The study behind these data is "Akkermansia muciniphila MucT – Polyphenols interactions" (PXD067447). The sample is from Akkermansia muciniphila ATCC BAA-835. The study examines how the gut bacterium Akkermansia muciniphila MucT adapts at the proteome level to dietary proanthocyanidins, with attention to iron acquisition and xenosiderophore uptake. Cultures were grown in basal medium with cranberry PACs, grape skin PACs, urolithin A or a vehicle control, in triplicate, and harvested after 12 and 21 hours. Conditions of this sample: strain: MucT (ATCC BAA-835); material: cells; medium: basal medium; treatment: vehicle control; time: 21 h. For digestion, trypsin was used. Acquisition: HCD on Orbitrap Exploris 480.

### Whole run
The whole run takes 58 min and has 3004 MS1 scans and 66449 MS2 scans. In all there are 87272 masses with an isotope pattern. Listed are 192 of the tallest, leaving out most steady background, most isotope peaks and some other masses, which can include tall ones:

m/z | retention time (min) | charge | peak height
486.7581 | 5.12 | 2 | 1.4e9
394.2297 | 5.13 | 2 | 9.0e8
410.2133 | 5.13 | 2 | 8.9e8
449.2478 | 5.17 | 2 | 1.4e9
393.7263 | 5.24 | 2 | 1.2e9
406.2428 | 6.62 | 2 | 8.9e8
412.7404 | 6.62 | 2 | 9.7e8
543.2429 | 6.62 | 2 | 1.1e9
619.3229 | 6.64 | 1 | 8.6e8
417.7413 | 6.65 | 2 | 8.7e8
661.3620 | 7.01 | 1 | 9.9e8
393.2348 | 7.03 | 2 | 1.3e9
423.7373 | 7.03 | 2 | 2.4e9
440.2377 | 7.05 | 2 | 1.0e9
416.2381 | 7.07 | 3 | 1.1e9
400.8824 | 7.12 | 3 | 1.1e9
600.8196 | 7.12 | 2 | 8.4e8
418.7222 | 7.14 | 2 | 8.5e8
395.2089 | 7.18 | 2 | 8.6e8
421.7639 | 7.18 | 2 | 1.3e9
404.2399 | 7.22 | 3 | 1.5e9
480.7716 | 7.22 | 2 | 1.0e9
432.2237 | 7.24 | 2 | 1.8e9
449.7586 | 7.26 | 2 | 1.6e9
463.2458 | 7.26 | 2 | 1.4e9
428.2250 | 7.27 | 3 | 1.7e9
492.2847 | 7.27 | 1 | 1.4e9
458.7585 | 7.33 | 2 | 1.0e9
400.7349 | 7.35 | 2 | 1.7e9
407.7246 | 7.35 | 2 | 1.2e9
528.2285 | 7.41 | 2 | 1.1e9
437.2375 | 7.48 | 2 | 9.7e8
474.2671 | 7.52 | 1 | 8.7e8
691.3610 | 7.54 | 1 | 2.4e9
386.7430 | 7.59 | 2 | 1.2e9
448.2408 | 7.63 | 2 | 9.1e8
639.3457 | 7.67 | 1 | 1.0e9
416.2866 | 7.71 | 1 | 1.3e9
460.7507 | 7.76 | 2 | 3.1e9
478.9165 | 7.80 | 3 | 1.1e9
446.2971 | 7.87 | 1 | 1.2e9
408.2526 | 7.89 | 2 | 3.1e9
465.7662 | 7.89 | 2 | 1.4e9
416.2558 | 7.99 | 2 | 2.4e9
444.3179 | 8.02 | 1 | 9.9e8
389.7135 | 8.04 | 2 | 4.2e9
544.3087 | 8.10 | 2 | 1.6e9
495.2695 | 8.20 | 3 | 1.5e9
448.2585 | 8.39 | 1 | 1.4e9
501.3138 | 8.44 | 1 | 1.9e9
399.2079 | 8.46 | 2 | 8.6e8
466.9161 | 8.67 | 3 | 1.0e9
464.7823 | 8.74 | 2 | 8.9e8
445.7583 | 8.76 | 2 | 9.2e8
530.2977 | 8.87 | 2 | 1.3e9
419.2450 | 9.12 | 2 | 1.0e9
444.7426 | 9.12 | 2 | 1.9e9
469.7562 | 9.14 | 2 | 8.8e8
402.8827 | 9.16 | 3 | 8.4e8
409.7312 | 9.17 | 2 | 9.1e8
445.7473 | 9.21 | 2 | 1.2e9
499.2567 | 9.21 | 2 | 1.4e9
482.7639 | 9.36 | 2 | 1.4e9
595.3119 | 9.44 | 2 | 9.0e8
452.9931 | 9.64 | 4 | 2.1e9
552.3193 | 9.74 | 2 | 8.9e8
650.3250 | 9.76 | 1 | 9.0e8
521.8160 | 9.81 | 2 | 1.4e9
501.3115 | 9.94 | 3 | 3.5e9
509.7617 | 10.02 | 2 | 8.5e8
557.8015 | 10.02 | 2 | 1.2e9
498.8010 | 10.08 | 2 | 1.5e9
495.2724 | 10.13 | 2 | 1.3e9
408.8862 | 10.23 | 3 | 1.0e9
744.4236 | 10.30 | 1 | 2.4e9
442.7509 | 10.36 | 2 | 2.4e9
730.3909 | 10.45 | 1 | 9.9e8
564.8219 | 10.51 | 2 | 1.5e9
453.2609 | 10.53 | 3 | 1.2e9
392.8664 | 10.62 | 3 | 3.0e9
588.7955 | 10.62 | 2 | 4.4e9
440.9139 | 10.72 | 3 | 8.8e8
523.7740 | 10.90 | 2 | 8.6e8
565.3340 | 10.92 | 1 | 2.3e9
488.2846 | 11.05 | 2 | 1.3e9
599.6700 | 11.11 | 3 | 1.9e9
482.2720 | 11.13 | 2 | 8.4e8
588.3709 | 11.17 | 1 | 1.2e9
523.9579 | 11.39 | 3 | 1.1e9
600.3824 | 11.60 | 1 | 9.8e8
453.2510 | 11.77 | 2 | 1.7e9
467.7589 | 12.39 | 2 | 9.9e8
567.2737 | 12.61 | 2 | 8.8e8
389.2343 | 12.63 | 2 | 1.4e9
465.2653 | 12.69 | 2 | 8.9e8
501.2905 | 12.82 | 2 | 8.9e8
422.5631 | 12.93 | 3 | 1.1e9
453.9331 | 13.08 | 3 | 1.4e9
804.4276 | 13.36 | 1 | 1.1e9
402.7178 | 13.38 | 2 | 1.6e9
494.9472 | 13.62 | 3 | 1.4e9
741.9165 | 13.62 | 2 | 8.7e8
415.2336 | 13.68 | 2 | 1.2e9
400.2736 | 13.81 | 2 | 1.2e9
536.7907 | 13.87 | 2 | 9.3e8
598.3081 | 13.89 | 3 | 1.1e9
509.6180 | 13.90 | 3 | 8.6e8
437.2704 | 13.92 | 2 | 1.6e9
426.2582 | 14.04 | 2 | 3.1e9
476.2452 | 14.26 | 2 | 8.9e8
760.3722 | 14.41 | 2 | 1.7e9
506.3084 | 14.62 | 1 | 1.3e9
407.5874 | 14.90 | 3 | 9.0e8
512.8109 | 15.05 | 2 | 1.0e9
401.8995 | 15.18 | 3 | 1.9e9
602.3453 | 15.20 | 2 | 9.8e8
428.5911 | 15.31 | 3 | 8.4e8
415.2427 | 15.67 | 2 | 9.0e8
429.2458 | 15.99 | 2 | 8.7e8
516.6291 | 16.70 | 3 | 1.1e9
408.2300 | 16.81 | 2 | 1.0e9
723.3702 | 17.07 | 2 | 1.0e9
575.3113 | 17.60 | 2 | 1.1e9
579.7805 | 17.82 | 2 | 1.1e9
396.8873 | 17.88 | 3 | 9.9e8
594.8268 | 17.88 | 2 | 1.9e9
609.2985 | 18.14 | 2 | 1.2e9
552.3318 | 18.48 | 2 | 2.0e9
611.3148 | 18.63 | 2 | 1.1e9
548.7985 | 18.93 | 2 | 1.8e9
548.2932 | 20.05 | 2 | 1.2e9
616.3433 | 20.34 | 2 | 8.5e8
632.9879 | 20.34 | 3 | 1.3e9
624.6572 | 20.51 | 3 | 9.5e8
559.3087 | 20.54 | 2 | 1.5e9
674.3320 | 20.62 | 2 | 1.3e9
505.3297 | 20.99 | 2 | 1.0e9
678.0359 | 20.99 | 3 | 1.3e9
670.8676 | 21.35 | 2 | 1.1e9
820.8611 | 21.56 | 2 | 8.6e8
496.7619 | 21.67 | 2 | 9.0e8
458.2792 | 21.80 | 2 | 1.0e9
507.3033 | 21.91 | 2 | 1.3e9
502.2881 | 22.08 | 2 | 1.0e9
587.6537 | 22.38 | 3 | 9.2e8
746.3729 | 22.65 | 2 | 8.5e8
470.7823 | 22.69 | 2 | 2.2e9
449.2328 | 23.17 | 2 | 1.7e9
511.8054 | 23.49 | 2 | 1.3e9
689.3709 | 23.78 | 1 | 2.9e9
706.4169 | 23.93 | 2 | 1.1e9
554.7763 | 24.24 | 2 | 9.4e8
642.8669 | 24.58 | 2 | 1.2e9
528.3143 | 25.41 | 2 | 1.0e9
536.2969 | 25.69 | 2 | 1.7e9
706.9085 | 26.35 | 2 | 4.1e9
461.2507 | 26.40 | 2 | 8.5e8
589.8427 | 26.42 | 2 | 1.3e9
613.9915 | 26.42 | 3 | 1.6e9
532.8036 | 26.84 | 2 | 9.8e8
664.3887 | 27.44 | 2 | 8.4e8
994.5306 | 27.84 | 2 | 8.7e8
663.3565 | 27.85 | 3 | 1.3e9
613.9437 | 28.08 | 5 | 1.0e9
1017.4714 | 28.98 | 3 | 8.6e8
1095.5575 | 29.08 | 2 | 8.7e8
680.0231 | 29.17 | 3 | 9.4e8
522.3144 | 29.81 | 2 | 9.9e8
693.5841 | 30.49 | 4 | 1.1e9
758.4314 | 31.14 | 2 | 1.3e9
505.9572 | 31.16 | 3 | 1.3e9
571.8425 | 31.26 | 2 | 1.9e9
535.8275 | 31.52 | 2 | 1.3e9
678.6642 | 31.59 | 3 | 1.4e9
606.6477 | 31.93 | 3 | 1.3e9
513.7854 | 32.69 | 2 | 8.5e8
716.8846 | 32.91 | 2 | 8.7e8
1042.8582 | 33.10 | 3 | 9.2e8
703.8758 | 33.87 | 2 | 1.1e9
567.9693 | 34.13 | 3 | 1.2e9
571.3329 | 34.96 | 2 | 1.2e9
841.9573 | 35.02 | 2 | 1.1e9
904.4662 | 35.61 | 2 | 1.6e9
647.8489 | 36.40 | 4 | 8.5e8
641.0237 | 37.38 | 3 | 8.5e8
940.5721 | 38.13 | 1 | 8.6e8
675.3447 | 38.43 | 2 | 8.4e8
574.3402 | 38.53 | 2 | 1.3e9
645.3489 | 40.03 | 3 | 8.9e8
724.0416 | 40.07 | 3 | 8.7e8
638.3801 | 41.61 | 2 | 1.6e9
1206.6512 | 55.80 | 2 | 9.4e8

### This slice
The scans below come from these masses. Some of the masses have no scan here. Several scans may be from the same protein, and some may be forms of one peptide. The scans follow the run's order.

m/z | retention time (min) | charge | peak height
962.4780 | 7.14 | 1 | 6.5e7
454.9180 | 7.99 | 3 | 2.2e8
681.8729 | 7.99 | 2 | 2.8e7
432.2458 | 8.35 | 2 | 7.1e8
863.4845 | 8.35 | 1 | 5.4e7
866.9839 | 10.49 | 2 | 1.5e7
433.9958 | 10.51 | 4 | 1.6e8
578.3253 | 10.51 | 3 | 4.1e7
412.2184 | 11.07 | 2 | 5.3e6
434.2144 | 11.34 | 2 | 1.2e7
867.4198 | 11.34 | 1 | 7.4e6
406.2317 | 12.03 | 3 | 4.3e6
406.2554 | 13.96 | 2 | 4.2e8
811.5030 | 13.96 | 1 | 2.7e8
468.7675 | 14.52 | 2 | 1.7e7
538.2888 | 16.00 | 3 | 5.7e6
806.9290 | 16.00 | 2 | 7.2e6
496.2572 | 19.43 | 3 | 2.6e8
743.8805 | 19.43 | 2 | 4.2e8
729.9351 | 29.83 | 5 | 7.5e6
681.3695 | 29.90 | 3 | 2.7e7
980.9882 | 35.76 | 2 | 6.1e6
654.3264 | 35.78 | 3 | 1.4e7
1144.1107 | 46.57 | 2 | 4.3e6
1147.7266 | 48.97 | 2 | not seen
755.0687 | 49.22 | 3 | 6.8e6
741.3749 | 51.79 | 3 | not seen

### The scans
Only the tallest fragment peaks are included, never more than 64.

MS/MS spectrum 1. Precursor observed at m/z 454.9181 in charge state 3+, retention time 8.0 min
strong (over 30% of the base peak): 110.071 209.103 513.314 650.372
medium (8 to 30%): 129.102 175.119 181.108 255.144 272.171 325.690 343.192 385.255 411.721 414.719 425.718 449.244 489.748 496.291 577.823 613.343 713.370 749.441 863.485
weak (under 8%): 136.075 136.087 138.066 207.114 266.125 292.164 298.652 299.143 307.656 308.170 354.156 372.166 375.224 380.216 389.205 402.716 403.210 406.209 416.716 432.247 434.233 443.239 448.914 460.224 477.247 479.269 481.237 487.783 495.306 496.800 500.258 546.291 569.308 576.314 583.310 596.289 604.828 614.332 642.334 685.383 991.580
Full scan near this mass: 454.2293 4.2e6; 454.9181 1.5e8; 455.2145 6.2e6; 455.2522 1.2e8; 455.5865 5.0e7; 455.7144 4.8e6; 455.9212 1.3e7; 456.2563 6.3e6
Annotated peaks: y(1) at 175.12, y(2) at 272.17, y(3) at 385.26, y(4) at 513.31, y(5) at 650.37, y(5)++ at 325.69, y(6) at 749.44, y(6)++ at 375.22, y(7) at 863.49, y(7)++ at 432.25, y(8) at 991.58, y(8)++ at 496.29, y(9)++ at 577.82, y(10)++ at 613.34, b(2) at 209.10, b(3) at 372.17, b(4) at 500.26, b(5)++ at 307.66, b(6) at 713.37, b(7)++ at 425.72, b(8)++ at 489.75, b(9)++ at 546.29, y(2)-NH3 at 255.14, y(4)-H2O at 495.31, y(8)-NH3++ at 487.78, y(9)-NH3++ at 569.31, y(10)-NH3++ at 604.83, b(3)-H2O at 354.16, b(5)-H2O at 596.29, b(5)-H2O++ at 298.65, b(5)-NH3++ at 299.14, b(7)-H2O++ at 416.72, b(8)-NH3++ at 481.24, a(2) at 181.11, p-H2O+++ at 448.91, p-NH3+++ at 449.24, internal HQ at 266.13, internal YK at 292.16, internal YKN at 406.21, internal AYKN at 477.25, internal KNVH at 479.27, H immonium at 110.07, Y immonium at 136.08
What it could be:
- HAYKNVHQIPR [99%]

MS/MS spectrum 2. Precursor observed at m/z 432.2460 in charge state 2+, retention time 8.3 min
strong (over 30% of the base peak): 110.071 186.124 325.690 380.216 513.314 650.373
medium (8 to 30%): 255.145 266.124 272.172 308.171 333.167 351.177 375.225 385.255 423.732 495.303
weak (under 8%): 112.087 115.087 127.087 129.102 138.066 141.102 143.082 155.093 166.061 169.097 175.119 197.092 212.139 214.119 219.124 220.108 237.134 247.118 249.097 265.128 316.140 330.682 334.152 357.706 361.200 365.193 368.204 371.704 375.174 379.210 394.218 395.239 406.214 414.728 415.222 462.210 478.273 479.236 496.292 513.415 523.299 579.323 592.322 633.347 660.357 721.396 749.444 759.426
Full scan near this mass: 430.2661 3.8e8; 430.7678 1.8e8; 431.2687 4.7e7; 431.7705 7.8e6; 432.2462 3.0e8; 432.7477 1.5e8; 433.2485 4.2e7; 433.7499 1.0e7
Against scan 1, the neutral mass is about 499.26 Da lighter. Recurring here: scan 1's y(1), y(2), y(3), y(4), y(5), y(5)++, y(6) and y(6)++. Shifted by that mass: scan 1's b(6) to 214.12 (b(2) here).
Annotated peaks: y(1) at 175.12, y(2) at 272.17, y(3) at 385.26, y(4) at 513.31, y(5) at 650.37, y(5)++ at 325.69, y(6) at 749.44, y(6)++ at 375.23, b(2) at 214.12, b(3) at 351.18, b(4) at 479.24, b(5) at 592.32, y(2)-NH3 at 255.15, y(4)-H2O at 495.30, y(4)-NH3 at 496.29, y(5)-NH3 at 633.35, b(2)-NH3 at 197.09, b(3)-H2O at 333.17, b(3)-NH3 at 334.15, b(4)-NH3 at 462.21, a(2) at 186.12, p-NH3++ at 423.73, internal VH at 237.13, internal HQ at 266.12, internal VHQ at 365.19, internal HQI at 379.21, internal VHQI at 478.27, H immonium at 110.07, R-NH3 immonium at 112.09
What it could be:
- NVHQIPR [99%]

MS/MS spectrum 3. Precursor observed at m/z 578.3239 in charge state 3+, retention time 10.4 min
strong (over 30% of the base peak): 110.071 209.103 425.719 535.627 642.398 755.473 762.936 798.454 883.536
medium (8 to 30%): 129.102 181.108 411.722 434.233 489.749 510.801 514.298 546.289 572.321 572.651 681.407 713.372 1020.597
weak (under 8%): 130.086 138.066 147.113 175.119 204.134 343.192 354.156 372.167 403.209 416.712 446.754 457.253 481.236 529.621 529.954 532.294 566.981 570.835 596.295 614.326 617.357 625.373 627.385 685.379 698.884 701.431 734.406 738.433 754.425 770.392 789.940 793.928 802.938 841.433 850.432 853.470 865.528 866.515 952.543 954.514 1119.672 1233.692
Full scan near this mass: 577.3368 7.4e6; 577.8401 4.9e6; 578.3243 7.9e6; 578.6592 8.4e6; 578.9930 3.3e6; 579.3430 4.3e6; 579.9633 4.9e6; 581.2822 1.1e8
Against scan 1, this peptide measures about 370.22 Da heavier. The peaks in common include that scan's b(2), b(3), b(6), b(7)++, b(8)++ and b(9)++. Shifted by that mass, divided by the ion's charge: scan 1's y(2) to 642.40 (y(5) here), y(3) to 755.47 (y(6) here), y(4) to 883.54 (y(7) here), y(5) to 1020.60 (y(8) here), y(5)++ to 510.80 (y(8)++ here).
Annotated peaks: y(1) at 147.11, y(5) at 642.40, y(6) at 755.47, y(7) at 883.54, y(8) at 1020.60, y(8)++ at 510.80, y(9) at 1119.67, y(10)++ at 617.36, y(11)++ at 681.41, y(12)++ at 762.94, y(13)++ at 798.45, b(2) at 209.10, b(3) at 372.17, b(6) at 713.37, b(7) at 850.43, b(7)++ at 425.72, b(8)++ at 489.75, b(9)++ at 546.29, b(13)++ at 793.93, y(1)-H2O at 129.10, y(1)-NH3 at 130.09, y(5)-NH3 at 625.37, y(7)-H2O at 865.53, y(7)-NH3 at 866.52, y(12)-NH3++ at 754.43, y(13)-NH3++ at 789.94, b(3)-H2O at 354.16, b(5)-H2O at 596.30, b(7)-H2O++ at 416.71, b(8)-NH3++ at 481.24, a(2) at 181.11, a(6) at 685.38, p-H2O+++ at 572.32, p-NH3+++ at 572.65, H immonium at 110.07
What it could be:
- HAYKNVHQIPRLEK [99%]

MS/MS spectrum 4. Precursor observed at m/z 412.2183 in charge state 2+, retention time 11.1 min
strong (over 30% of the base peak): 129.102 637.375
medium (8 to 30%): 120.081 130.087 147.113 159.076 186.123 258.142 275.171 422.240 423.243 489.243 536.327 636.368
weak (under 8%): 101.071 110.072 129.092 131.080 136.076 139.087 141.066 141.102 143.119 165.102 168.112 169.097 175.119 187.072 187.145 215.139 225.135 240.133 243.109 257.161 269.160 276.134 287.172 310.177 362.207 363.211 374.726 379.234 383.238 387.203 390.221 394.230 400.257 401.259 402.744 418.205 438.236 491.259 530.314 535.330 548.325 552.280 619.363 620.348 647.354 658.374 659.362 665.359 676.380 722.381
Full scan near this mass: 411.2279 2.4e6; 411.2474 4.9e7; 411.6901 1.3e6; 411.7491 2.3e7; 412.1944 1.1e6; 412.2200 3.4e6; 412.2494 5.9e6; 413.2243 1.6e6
Annotated peaks: y(1) at 147.11, y(2) at 310.18, y(4) at 438.24, y(5) at 552.28, y(6) at 665.36, y(7) at 722.38, b(2) at 159.08, y(1)-H2O at 129.10, y(1)-NH3 at 130.09, b(2)-H2O at 141.07, a(2) at 131.08, Y immonium at 136.08
What it could be:
- TGLNGAYK [90%]
Probably mixed in: GKTLFQK (2+, m/z 411.25): b(2) at 186.12, y(2) at 275.17, b(3) at 287.17, b(4) at 400.26, y(3) at 422.24, y(5) at 636.37

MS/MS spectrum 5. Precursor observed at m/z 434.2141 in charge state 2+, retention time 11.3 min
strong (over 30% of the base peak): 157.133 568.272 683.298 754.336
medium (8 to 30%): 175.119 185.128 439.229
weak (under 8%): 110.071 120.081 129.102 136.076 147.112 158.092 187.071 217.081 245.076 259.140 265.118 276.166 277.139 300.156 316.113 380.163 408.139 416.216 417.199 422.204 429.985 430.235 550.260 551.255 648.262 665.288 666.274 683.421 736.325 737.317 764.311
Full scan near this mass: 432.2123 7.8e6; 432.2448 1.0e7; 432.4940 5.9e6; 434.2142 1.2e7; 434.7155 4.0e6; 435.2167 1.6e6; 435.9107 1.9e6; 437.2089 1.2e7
Annotated peaks: y(1) at 175.12, y(2) at 276.17, y(3) at 439.23, y(4) at 568.27, y(5) at 683.30, y(6) at 754.34, b(2) at 185.13, b(3) at 300.16, y(1)-NH3 at 158.09, y(2)-NH3 at 259.14, y(3)-NH3 at 422.20, y(4)-H2O at 550.26, y(5)-H2O at 665.29, y(5)-NH3 at 666.27, y(6)-H2O at 736.33, a(2) at 157.13, internal AD at 187.07, internal DE-CO at 217.08, internal DE at 245.08, internal YT at 265.12, internal ADE at 316.11, internal DEY at 408.14, Y immonium at 136.08
What it could be:
- LADEYTR [99%]

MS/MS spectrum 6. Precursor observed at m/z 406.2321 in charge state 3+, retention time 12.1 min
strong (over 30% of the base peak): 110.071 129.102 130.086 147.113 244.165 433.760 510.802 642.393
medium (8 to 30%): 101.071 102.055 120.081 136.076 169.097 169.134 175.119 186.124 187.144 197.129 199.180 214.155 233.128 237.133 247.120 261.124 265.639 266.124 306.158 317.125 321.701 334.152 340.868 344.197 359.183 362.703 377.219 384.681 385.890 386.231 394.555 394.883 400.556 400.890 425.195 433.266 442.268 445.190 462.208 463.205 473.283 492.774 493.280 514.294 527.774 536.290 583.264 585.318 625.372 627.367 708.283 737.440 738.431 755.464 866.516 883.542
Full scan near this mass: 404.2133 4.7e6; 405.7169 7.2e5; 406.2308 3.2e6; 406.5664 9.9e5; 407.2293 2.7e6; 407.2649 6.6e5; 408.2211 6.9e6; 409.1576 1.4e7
Compared with scan 3, this peptide measures about 516.28 Da lighter. The peaks in common include scan 3's y(1), y(5), y(6), y(7) and y(8)++. Shifted by that mass: that scan's b(7) to 334.15 (b(3) here).
Annotated peaks: y(1) at 147.11, y(5) at 642.39, y(5)++ at 321.70, y(6) at 755.46, y(7) at 883.54, y(7)++ at 442.27, y(8)++ at 510.80, y(8)+++ at 340.87, b(3) at 334.15, b(4) at 462.21, y(1)-H2O at 129.10, y(1)-NH3 at 130.09, y(5)-NH3 at 625.37, y(7)-NH3 at 866.52, y(7)-H2O++ at 433.27, y(7)-NH3++ at 433.76, b(3)-NH3 at 317.13, b(4)-NH3 at 445.19, a(2) at 169.10, a(3) at 306.16, p-NH3+++ at 400.56, internal VH at 237.13, internal HQ at 266.12, Q immonium at 101.07, E immonium at 102.06, H immonium at 110.07, p-NH3+++ 13C at 400.89
What it could be:
- N[Ammonia-loss]VHQIPRLEK [75%]

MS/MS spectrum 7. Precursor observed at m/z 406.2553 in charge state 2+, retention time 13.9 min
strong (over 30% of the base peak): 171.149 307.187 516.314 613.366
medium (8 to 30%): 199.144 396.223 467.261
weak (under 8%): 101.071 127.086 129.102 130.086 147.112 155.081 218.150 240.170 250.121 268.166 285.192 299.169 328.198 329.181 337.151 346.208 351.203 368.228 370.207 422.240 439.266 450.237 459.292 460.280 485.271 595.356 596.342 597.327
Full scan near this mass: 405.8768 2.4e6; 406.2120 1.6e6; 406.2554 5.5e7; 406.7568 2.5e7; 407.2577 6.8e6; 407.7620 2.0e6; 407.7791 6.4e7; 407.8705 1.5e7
Annotated peaks: y(1) at 147.11, y(2) at 218.15, y(3) at 346.21, y(4) at 459.29, y(5) at 516.31, y(6) at 613.37, y(6)++ at 307.19, b(2) at 199.14, y(1)-H2O at 129.10, y(1)-NH3 at 130.09, y(3)-H2O at 328.20, y(3)-NH3 at 329.18, y(6)-NH3 at 596.34, a(2) at 171.15, internal PG-CO at 127.09, internal PG at 155.08, internal PGL at 268.17, internal GLQ at 299.17, internal GLQA at 370.21, internal PGLQ at 396.22, internal PGLQA at 467.26, Q immonium at 101.07
What it could be:
- VVPGLQAK [99%]

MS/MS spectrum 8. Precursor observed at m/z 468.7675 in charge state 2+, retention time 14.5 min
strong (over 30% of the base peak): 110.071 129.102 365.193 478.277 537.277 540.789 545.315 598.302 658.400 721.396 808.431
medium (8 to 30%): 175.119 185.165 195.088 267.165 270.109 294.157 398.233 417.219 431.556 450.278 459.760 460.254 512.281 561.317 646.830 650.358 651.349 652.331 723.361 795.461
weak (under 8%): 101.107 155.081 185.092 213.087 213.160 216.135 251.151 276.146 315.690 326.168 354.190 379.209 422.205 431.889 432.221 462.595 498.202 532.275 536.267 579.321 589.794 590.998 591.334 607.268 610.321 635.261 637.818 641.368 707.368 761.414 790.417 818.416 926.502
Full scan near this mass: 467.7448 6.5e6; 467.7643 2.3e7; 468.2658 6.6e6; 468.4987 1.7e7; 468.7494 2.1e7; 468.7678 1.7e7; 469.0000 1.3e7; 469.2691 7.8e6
Annotated peaks: y(1) at 175.12, y(5) at 537.28, y(6) at 650.36, y(7) at 721.40, y(8) at 808.43, b(2) at 216.14, y(8)-H2O at 790.42, a(1) at 101.11, p-H2O++ at 459.76, p-NH3++ at 460.25
What it could be:
- KSALSGFAR [99%]
Probably mixed in: HGVALTPDGPMHIKNQR (4+, m/z 468.50): b(2) at 195.09, b(3) at 294.16, b(4) at 365.19, y(3) at 417.22, b(5) at 478.28, y(4) at 545.32, b(6) at 579.32, y(5) at 658.40, y(6) at 795.46, y(7) at 926.50

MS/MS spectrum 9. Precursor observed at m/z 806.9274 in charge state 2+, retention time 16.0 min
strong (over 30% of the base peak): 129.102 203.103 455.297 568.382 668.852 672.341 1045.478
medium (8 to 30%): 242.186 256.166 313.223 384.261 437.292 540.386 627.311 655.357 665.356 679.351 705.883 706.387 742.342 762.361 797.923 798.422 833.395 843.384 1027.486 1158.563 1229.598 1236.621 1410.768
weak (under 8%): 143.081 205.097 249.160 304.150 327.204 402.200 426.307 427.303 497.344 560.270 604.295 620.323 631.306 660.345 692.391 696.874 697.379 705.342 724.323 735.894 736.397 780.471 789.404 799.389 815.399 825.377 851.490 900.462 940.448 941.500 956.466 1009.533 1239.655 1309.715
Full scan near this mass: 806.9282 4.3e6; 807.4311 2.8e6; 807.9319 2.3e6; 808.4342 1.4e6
Annotated peaks: y(2) at 203.10, y(3) at 304.15, y(6) at 604.30, y(7) at 705.34, y(8) at 762.36, y(9) at 833.40, y(11) at 1045.48, y(12) at 1158.56, y(13) at 1229.60, y(14)++ at 679.35, y(15)++ at 735.89, b(2) at 143.08, b(3) at 256.17, b(4) at 384.26, b(5) at 455.30, b(6) at 568.38, b(9) at 851.49, b(14) at 1309.72, b(14)++ at 655.36, b(15) at 1410.77, b(15)++ at 705.88, b(15)-H2O++ at 696.87, a(5) at 427.30, a(6) at 540.39, p-H2O++ at 797.92, p-NH3++ at 798.42, internal LK at 242.19, internal ALK at 313.22, internal TGKD at 402.20, internal LKAL at 426.31, b(15)-H2O++ 13C at 697.38, b(15)++ 13C at 706.39, y(15)++ 13C at 736.40
What it could be:
- AALKALPDAGTGKDTPS [90%]

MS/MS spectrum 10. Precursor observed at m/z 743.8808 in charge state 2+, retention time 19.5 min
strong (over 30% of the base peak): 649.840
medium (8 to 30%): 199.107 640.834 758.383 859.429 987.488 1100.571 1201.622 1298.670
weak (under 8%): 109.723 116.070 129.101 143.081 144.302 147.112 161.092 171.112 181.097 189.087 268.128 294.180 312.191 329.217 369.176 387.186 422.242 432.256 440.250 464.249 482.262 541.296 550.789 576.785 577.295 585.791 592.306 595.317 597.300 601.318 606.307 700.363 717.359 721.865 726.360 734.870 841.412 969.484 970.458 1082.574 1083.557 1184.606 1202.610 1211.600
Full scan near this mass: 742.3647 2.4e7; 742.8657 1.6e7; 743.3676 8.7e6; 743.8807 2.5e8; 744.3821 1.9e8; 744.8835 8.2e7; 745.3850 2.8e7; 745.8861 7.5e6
Annotated peaks: y(1) at 147.11, y(3) at 432.26, y(4) at 595.32, y(5) at 758.38, y(6) at 859.43, y(7) at 987.49, y(8) at 1100.57, y(8)++ at 550.79, y(9) at 1201.62, y(9)++ at 601.32, y(10) at 1298.67, y(10)++ at 649.84, y(11)++ at 700.36, b(2) at 189.09, b(4) at 387.19, b(10) at 1211.60, b(10)++ at 606.31, y(1)-H2O at 129.10, y(6)-H2O at 841.41, y(7)-H2O at 969.48, y(7)-NH3 at 970.46, y(9)-H2O++ at 592.31, y(10)-H2O++ at 640.83, b(3)-H2O at 268.13, b(4)-H2O at 369.18, b(5)-H2O at 482.26, b(10)-H2O++ at 597.30, a(2) at 161.09, p-H2O++ at 734.87, internal TP-CO at 171.11, internal TP-H2O at 181.10, internal TP at 199.11, internal PTL-H2O at 294.18, internal PTL at 312.19, internal PTLQ at 440.25, internal PTLQT at 541.30
What it could be:
- STPTLQTYYREK [99%]

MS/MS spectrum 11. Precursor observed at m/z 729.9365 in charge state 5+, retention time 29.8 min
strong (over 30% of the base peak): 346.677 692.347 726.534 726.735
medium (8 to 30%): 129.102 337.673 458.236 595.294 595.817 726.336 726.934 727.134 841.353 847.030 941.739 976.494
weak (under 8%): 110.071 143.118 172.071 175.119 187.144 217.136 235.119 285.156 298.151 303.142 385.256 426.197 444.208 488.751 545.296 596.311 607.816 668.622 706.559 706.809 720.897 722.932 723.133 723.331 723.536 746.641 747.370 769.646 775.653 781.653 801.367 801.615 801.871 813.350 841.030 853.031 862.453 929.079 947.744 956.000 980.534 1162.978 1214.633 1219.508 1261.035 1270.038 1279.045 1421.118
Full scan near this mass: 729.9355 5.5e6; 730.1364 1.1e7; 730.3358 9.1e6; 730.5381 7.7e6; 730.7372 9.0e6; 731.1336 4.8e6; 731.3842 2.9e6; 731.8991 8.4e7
Annotated peaks: none
What it could be: no reliable match

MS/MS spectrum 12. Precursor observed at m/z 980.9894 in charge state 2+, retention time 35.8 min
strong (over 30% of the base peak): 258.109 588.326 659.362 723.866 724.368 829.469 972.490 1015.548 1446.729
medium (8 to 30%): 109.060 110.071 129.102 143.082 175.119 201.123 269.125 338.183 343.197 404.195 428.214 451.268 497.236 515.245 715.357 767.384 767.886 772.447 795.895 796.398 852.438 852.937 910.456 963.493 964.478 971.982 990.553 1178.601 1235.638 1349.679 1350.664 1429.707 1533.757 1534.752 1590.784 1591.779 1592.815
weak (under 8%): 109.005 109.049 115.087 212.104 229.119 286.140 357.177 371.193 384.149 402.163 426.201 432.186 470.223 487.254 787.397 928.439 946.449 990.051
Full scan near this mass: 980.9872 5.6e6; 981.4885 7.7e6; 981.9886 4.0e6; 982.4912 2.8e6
Annotated peaks: y(1) at 175.12, y(2) at 338.18, y(3) at 451.27, y(4) at 588.33, y(5) at 659.36, y(6) at 772.45, y(7) at 829.47, y(8) at 1015.55, y(9) at 1178.60, y(10) at 1235.64, y(11) at 1349.68, y(12) at 1446.73, y(12)++ at 723.87, y(13) at 1533.76, y(13)++ at 767.38, y(14) at 1590.78, y(14)++ at 795.90, y(15)++ at 852.44, b(2) at 143.08, b(3) at 258.11, b(4) at 371.19, b(5) at 428.21, b(6) at 515.25, y(12)-NH3 at 1429.71, y(12)-NH3++ at 715.36, b(6)-H2O at 497.24, a(2) at 115.09, a(4) at 343.20, a(6) at 487.25, p-H2O++ at 971.98, internal DL-CO at 201.12, internal PN at 212.10, internal DL at 229.12, internal PNG at 269.13, internal DLG at 286.14, internal ADLG at 357.18, internal PNGY at 432.19, H immonium at 110.07, y(12)++ 13C at 724.37, y(13)++ 13C at 767.89, y(14)++ 13C at 796.40, y(15)++ 13C at 852.94, y(13) 13C at 1534.75, y(14) 13C at 1591.78
What it could be:
- AADLGSPNGYWGLAHLYR [99%]

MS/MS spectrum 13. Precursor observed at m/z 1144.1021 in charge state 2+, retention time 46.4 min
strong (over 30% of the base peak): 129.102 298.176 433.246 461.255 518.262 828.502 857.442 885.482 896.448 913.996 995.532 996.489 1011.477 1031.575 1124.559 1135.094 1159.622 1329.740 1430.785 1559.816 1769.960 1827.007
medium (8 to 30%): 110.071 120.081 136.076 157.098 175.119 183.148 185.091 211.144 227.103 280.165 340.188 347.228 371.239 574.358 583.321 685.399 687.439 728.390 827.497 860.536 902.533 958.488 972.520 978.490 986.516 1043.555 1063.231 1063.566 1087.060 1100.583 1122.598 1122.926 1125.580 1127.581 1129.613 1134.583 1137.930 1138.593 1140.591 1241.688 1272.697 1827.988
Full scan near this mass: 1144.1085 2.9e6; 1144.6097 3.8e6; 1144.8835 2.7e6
Annotated peaks: y(3) at 347.23, y(5) at 574.36, y(6) at 687.44, y(8) at 902.53, y(9) at 1031.58, y(10) at 1159.62, y(11) at 1272.70, y(12) at 1329.74, y(13) at 1430.79, y(14) at 1559.82, y(16) at 1769.96, y(16)++ at 885.48, y(17) at 1827.01, y(17)++ at 914.00, y(18)++ at 995.53, y(20)++ at 1100.58, b(2) at 185.09, b(3) at 298.18, b(5) at 518.26, b(7) at 728.39, b(8) at 857.44, b(9) at 958.49, y(1)-H2O at 129.10, y(18)-H2O++ at 986.52, y(19)-NH3++ at 1043.56, b(3)-H2O at 280.17, a(2) at 157.10, p-H2O++ at 1135.09, internal PL-CO at 183.15, internal PL at 211.14, internal PLE at 340.19, Y immonium at 136.08
What it could be:
- SPLYGPLETGLQESQLLNSLK [90%]

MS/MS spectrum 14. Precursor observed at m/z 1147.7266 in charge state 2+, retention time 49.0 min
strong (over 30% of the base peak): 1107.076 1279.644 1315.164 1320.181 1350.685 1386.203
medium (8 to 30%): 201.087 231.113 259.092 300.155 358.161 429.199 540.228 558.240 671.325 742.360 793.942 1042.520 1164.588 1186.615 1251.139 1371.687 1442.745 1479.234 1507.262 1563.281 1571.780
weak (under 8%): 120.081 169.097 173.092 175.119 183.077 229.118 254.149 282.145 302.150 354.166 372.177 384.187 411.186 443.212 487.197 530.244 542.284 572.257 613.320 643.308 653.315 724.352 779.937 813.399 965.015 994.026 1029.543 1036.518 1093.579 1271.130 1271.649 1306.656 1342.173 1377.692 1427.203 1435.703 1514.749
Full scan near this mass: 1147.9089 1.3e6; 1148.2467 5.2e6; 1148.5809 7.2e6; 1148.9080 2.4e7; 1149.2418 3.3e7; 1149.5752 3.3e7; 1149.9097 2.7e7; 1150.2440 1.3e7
Annotated peaks: none
What it could be: no reliable match
Some peaks fit a peptide that may have been co-isolated: EAVEELAAAGEWQELNDRFYKTLAFGTGGLR (3+, m/z 1147.91): y(1) at 175.12, b(2) at 201.09, b(3) at 300.16, b(4) at 429.20, b(5) at 558.24, b(6) at 671.33, b(7) at 742.36, b(8) at 813.40

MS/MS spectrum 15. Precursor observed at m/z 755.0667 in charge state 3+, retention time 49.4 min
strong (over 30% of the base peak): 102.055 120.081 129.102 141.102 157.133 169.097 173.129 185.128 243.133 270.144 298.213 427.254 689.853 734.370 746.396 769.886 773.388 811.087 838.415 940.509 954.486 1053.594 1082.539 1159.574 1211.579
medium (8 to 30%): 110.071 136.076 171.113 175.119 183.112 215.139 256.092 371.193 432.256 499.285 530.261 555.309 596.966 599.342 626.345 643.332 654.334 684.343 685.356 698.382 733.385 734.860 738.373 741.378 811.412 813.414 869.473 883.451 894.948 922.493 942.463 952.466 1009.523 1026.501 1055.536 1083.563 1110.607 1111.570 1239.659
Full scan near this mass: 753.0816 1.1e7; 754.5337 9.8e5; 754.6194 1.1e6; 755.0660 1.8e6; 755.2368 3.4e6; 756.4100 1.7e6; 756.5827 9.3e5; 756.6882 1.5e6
Annotated peaks: none
What it could be: no peptide assigned

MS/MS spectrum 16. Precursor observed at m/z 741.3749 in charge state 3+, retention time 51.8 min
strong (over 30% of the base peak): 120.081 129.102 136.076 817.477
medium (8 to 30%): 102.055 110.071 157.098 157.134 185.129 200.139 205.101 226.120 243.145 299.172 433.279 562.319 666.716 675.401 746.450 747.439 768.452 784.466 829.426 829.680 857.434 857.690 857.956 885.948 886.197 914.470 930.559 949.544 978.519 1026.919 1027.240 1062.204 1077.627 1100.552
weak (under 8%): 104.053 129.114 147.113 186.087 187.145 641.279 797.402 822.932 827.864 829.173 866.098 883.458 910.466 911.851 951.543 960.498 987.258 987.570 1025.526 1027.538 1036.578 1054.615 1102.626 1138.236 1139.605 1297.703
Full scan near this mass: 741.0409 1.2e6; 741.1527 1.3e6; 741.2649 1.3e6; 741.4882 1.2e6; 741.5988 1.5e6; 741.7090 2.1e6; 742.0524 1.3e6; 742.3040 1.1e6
Annotated peaks: none
What it could be: unknown

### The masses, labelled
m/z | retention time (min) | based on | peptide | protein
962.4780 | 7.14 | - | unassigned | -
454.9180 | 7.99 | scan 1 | HAYKNVHQIPR | rplE
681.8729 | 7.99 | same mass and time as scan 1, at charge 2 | HAYKNVHQIPR | rplE
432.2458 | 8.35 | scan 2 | NVHQIPR | rplE
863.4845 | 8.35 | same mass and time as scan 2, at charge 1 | NVHQIPR | rplE
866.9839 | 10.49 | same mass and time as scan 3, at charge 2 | HAYKNVHQIPRLEK | rplE
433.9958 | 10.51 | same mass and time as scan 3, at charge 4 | HAYKNVHQIPRLEK | rplE
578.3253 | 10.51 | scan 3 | HAYKNVHQIPRLEK | rplE
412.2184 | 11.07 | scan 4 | TGLNGAYK | Sel1 domain protein repeat-containing protein (B2UKV4)
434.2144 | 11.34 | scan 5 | LADEYTR | Sel1 domain protein repeat-containing protein (B2UKV4)
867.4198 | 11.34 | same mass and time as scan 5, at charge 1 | LADEYTR | Sel1 domain protein repeat-containing protein (B2UKV4)
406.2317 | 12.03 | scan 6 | N[Ammonia-loss]VHQIPRLEK (uncertain) | rplE, if the peptide is right
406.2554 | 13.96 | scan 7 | VVPGLQAK | rplE
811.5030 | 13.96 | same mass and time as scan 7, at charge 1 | VVPGLQAK | rplE
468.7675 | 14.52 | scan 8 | KSALSGFAR | Sel1 domain protein repeat-containing protein (B2UKV4)
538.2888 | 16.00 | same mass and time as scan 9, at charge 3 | AALKALPDAGTGKDTPS | Sel1 domain protein repeat-containing protein (B2UKV4)
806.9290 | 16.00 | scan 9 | AALKALPDAGTGKDTPS | Sel1 domain protein repeat-containing protein (B2UKV4)
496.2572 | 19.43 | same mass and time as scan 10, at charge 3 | STPTLQTYYREK | rplE
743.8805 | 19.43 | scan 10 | STPTLQTYYREK | rplE
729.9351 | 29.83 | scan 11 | unassigned | -
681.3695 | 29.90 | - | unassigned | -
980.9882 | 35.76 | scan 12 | AADLGSPNGYWGLAHLYR | Sel1 domain protein repeat-containing protein (B2UKV4)
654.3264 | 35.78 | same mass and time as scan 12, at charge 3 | AADLGSPNGYWGLAHLYR | Sel1 domain protein repeat-containing protein (B2UKV4)
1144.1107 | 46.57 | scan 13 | SPLYGPLETGLQESQLLNSLK | Sel1 domain protein repeat-containing protein (B2UKV4)
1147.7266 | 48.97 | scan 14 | unassigned | -
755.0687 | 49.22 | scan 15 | unassigned | -
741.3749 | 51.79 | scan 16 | unassigned | -

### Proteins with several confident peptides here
- Scans 1, 2, 3, 7 and 10: 5 peptides of Large ribosomal subunit protein uL5 (rplE, B2UQM3). These scans cover residues 2-35 of its 193 residues. Scan 6 may belong here too.
- Scans 4, 5, 8, 9, 12 and 13: 6 peptides of Sel1 domain protein repeat-containing protein (Amuc_1404, B2UKV4). These scans cover residues 22-42, 59-66, 234-251, 263-278 and 357-373 of its 373 residues.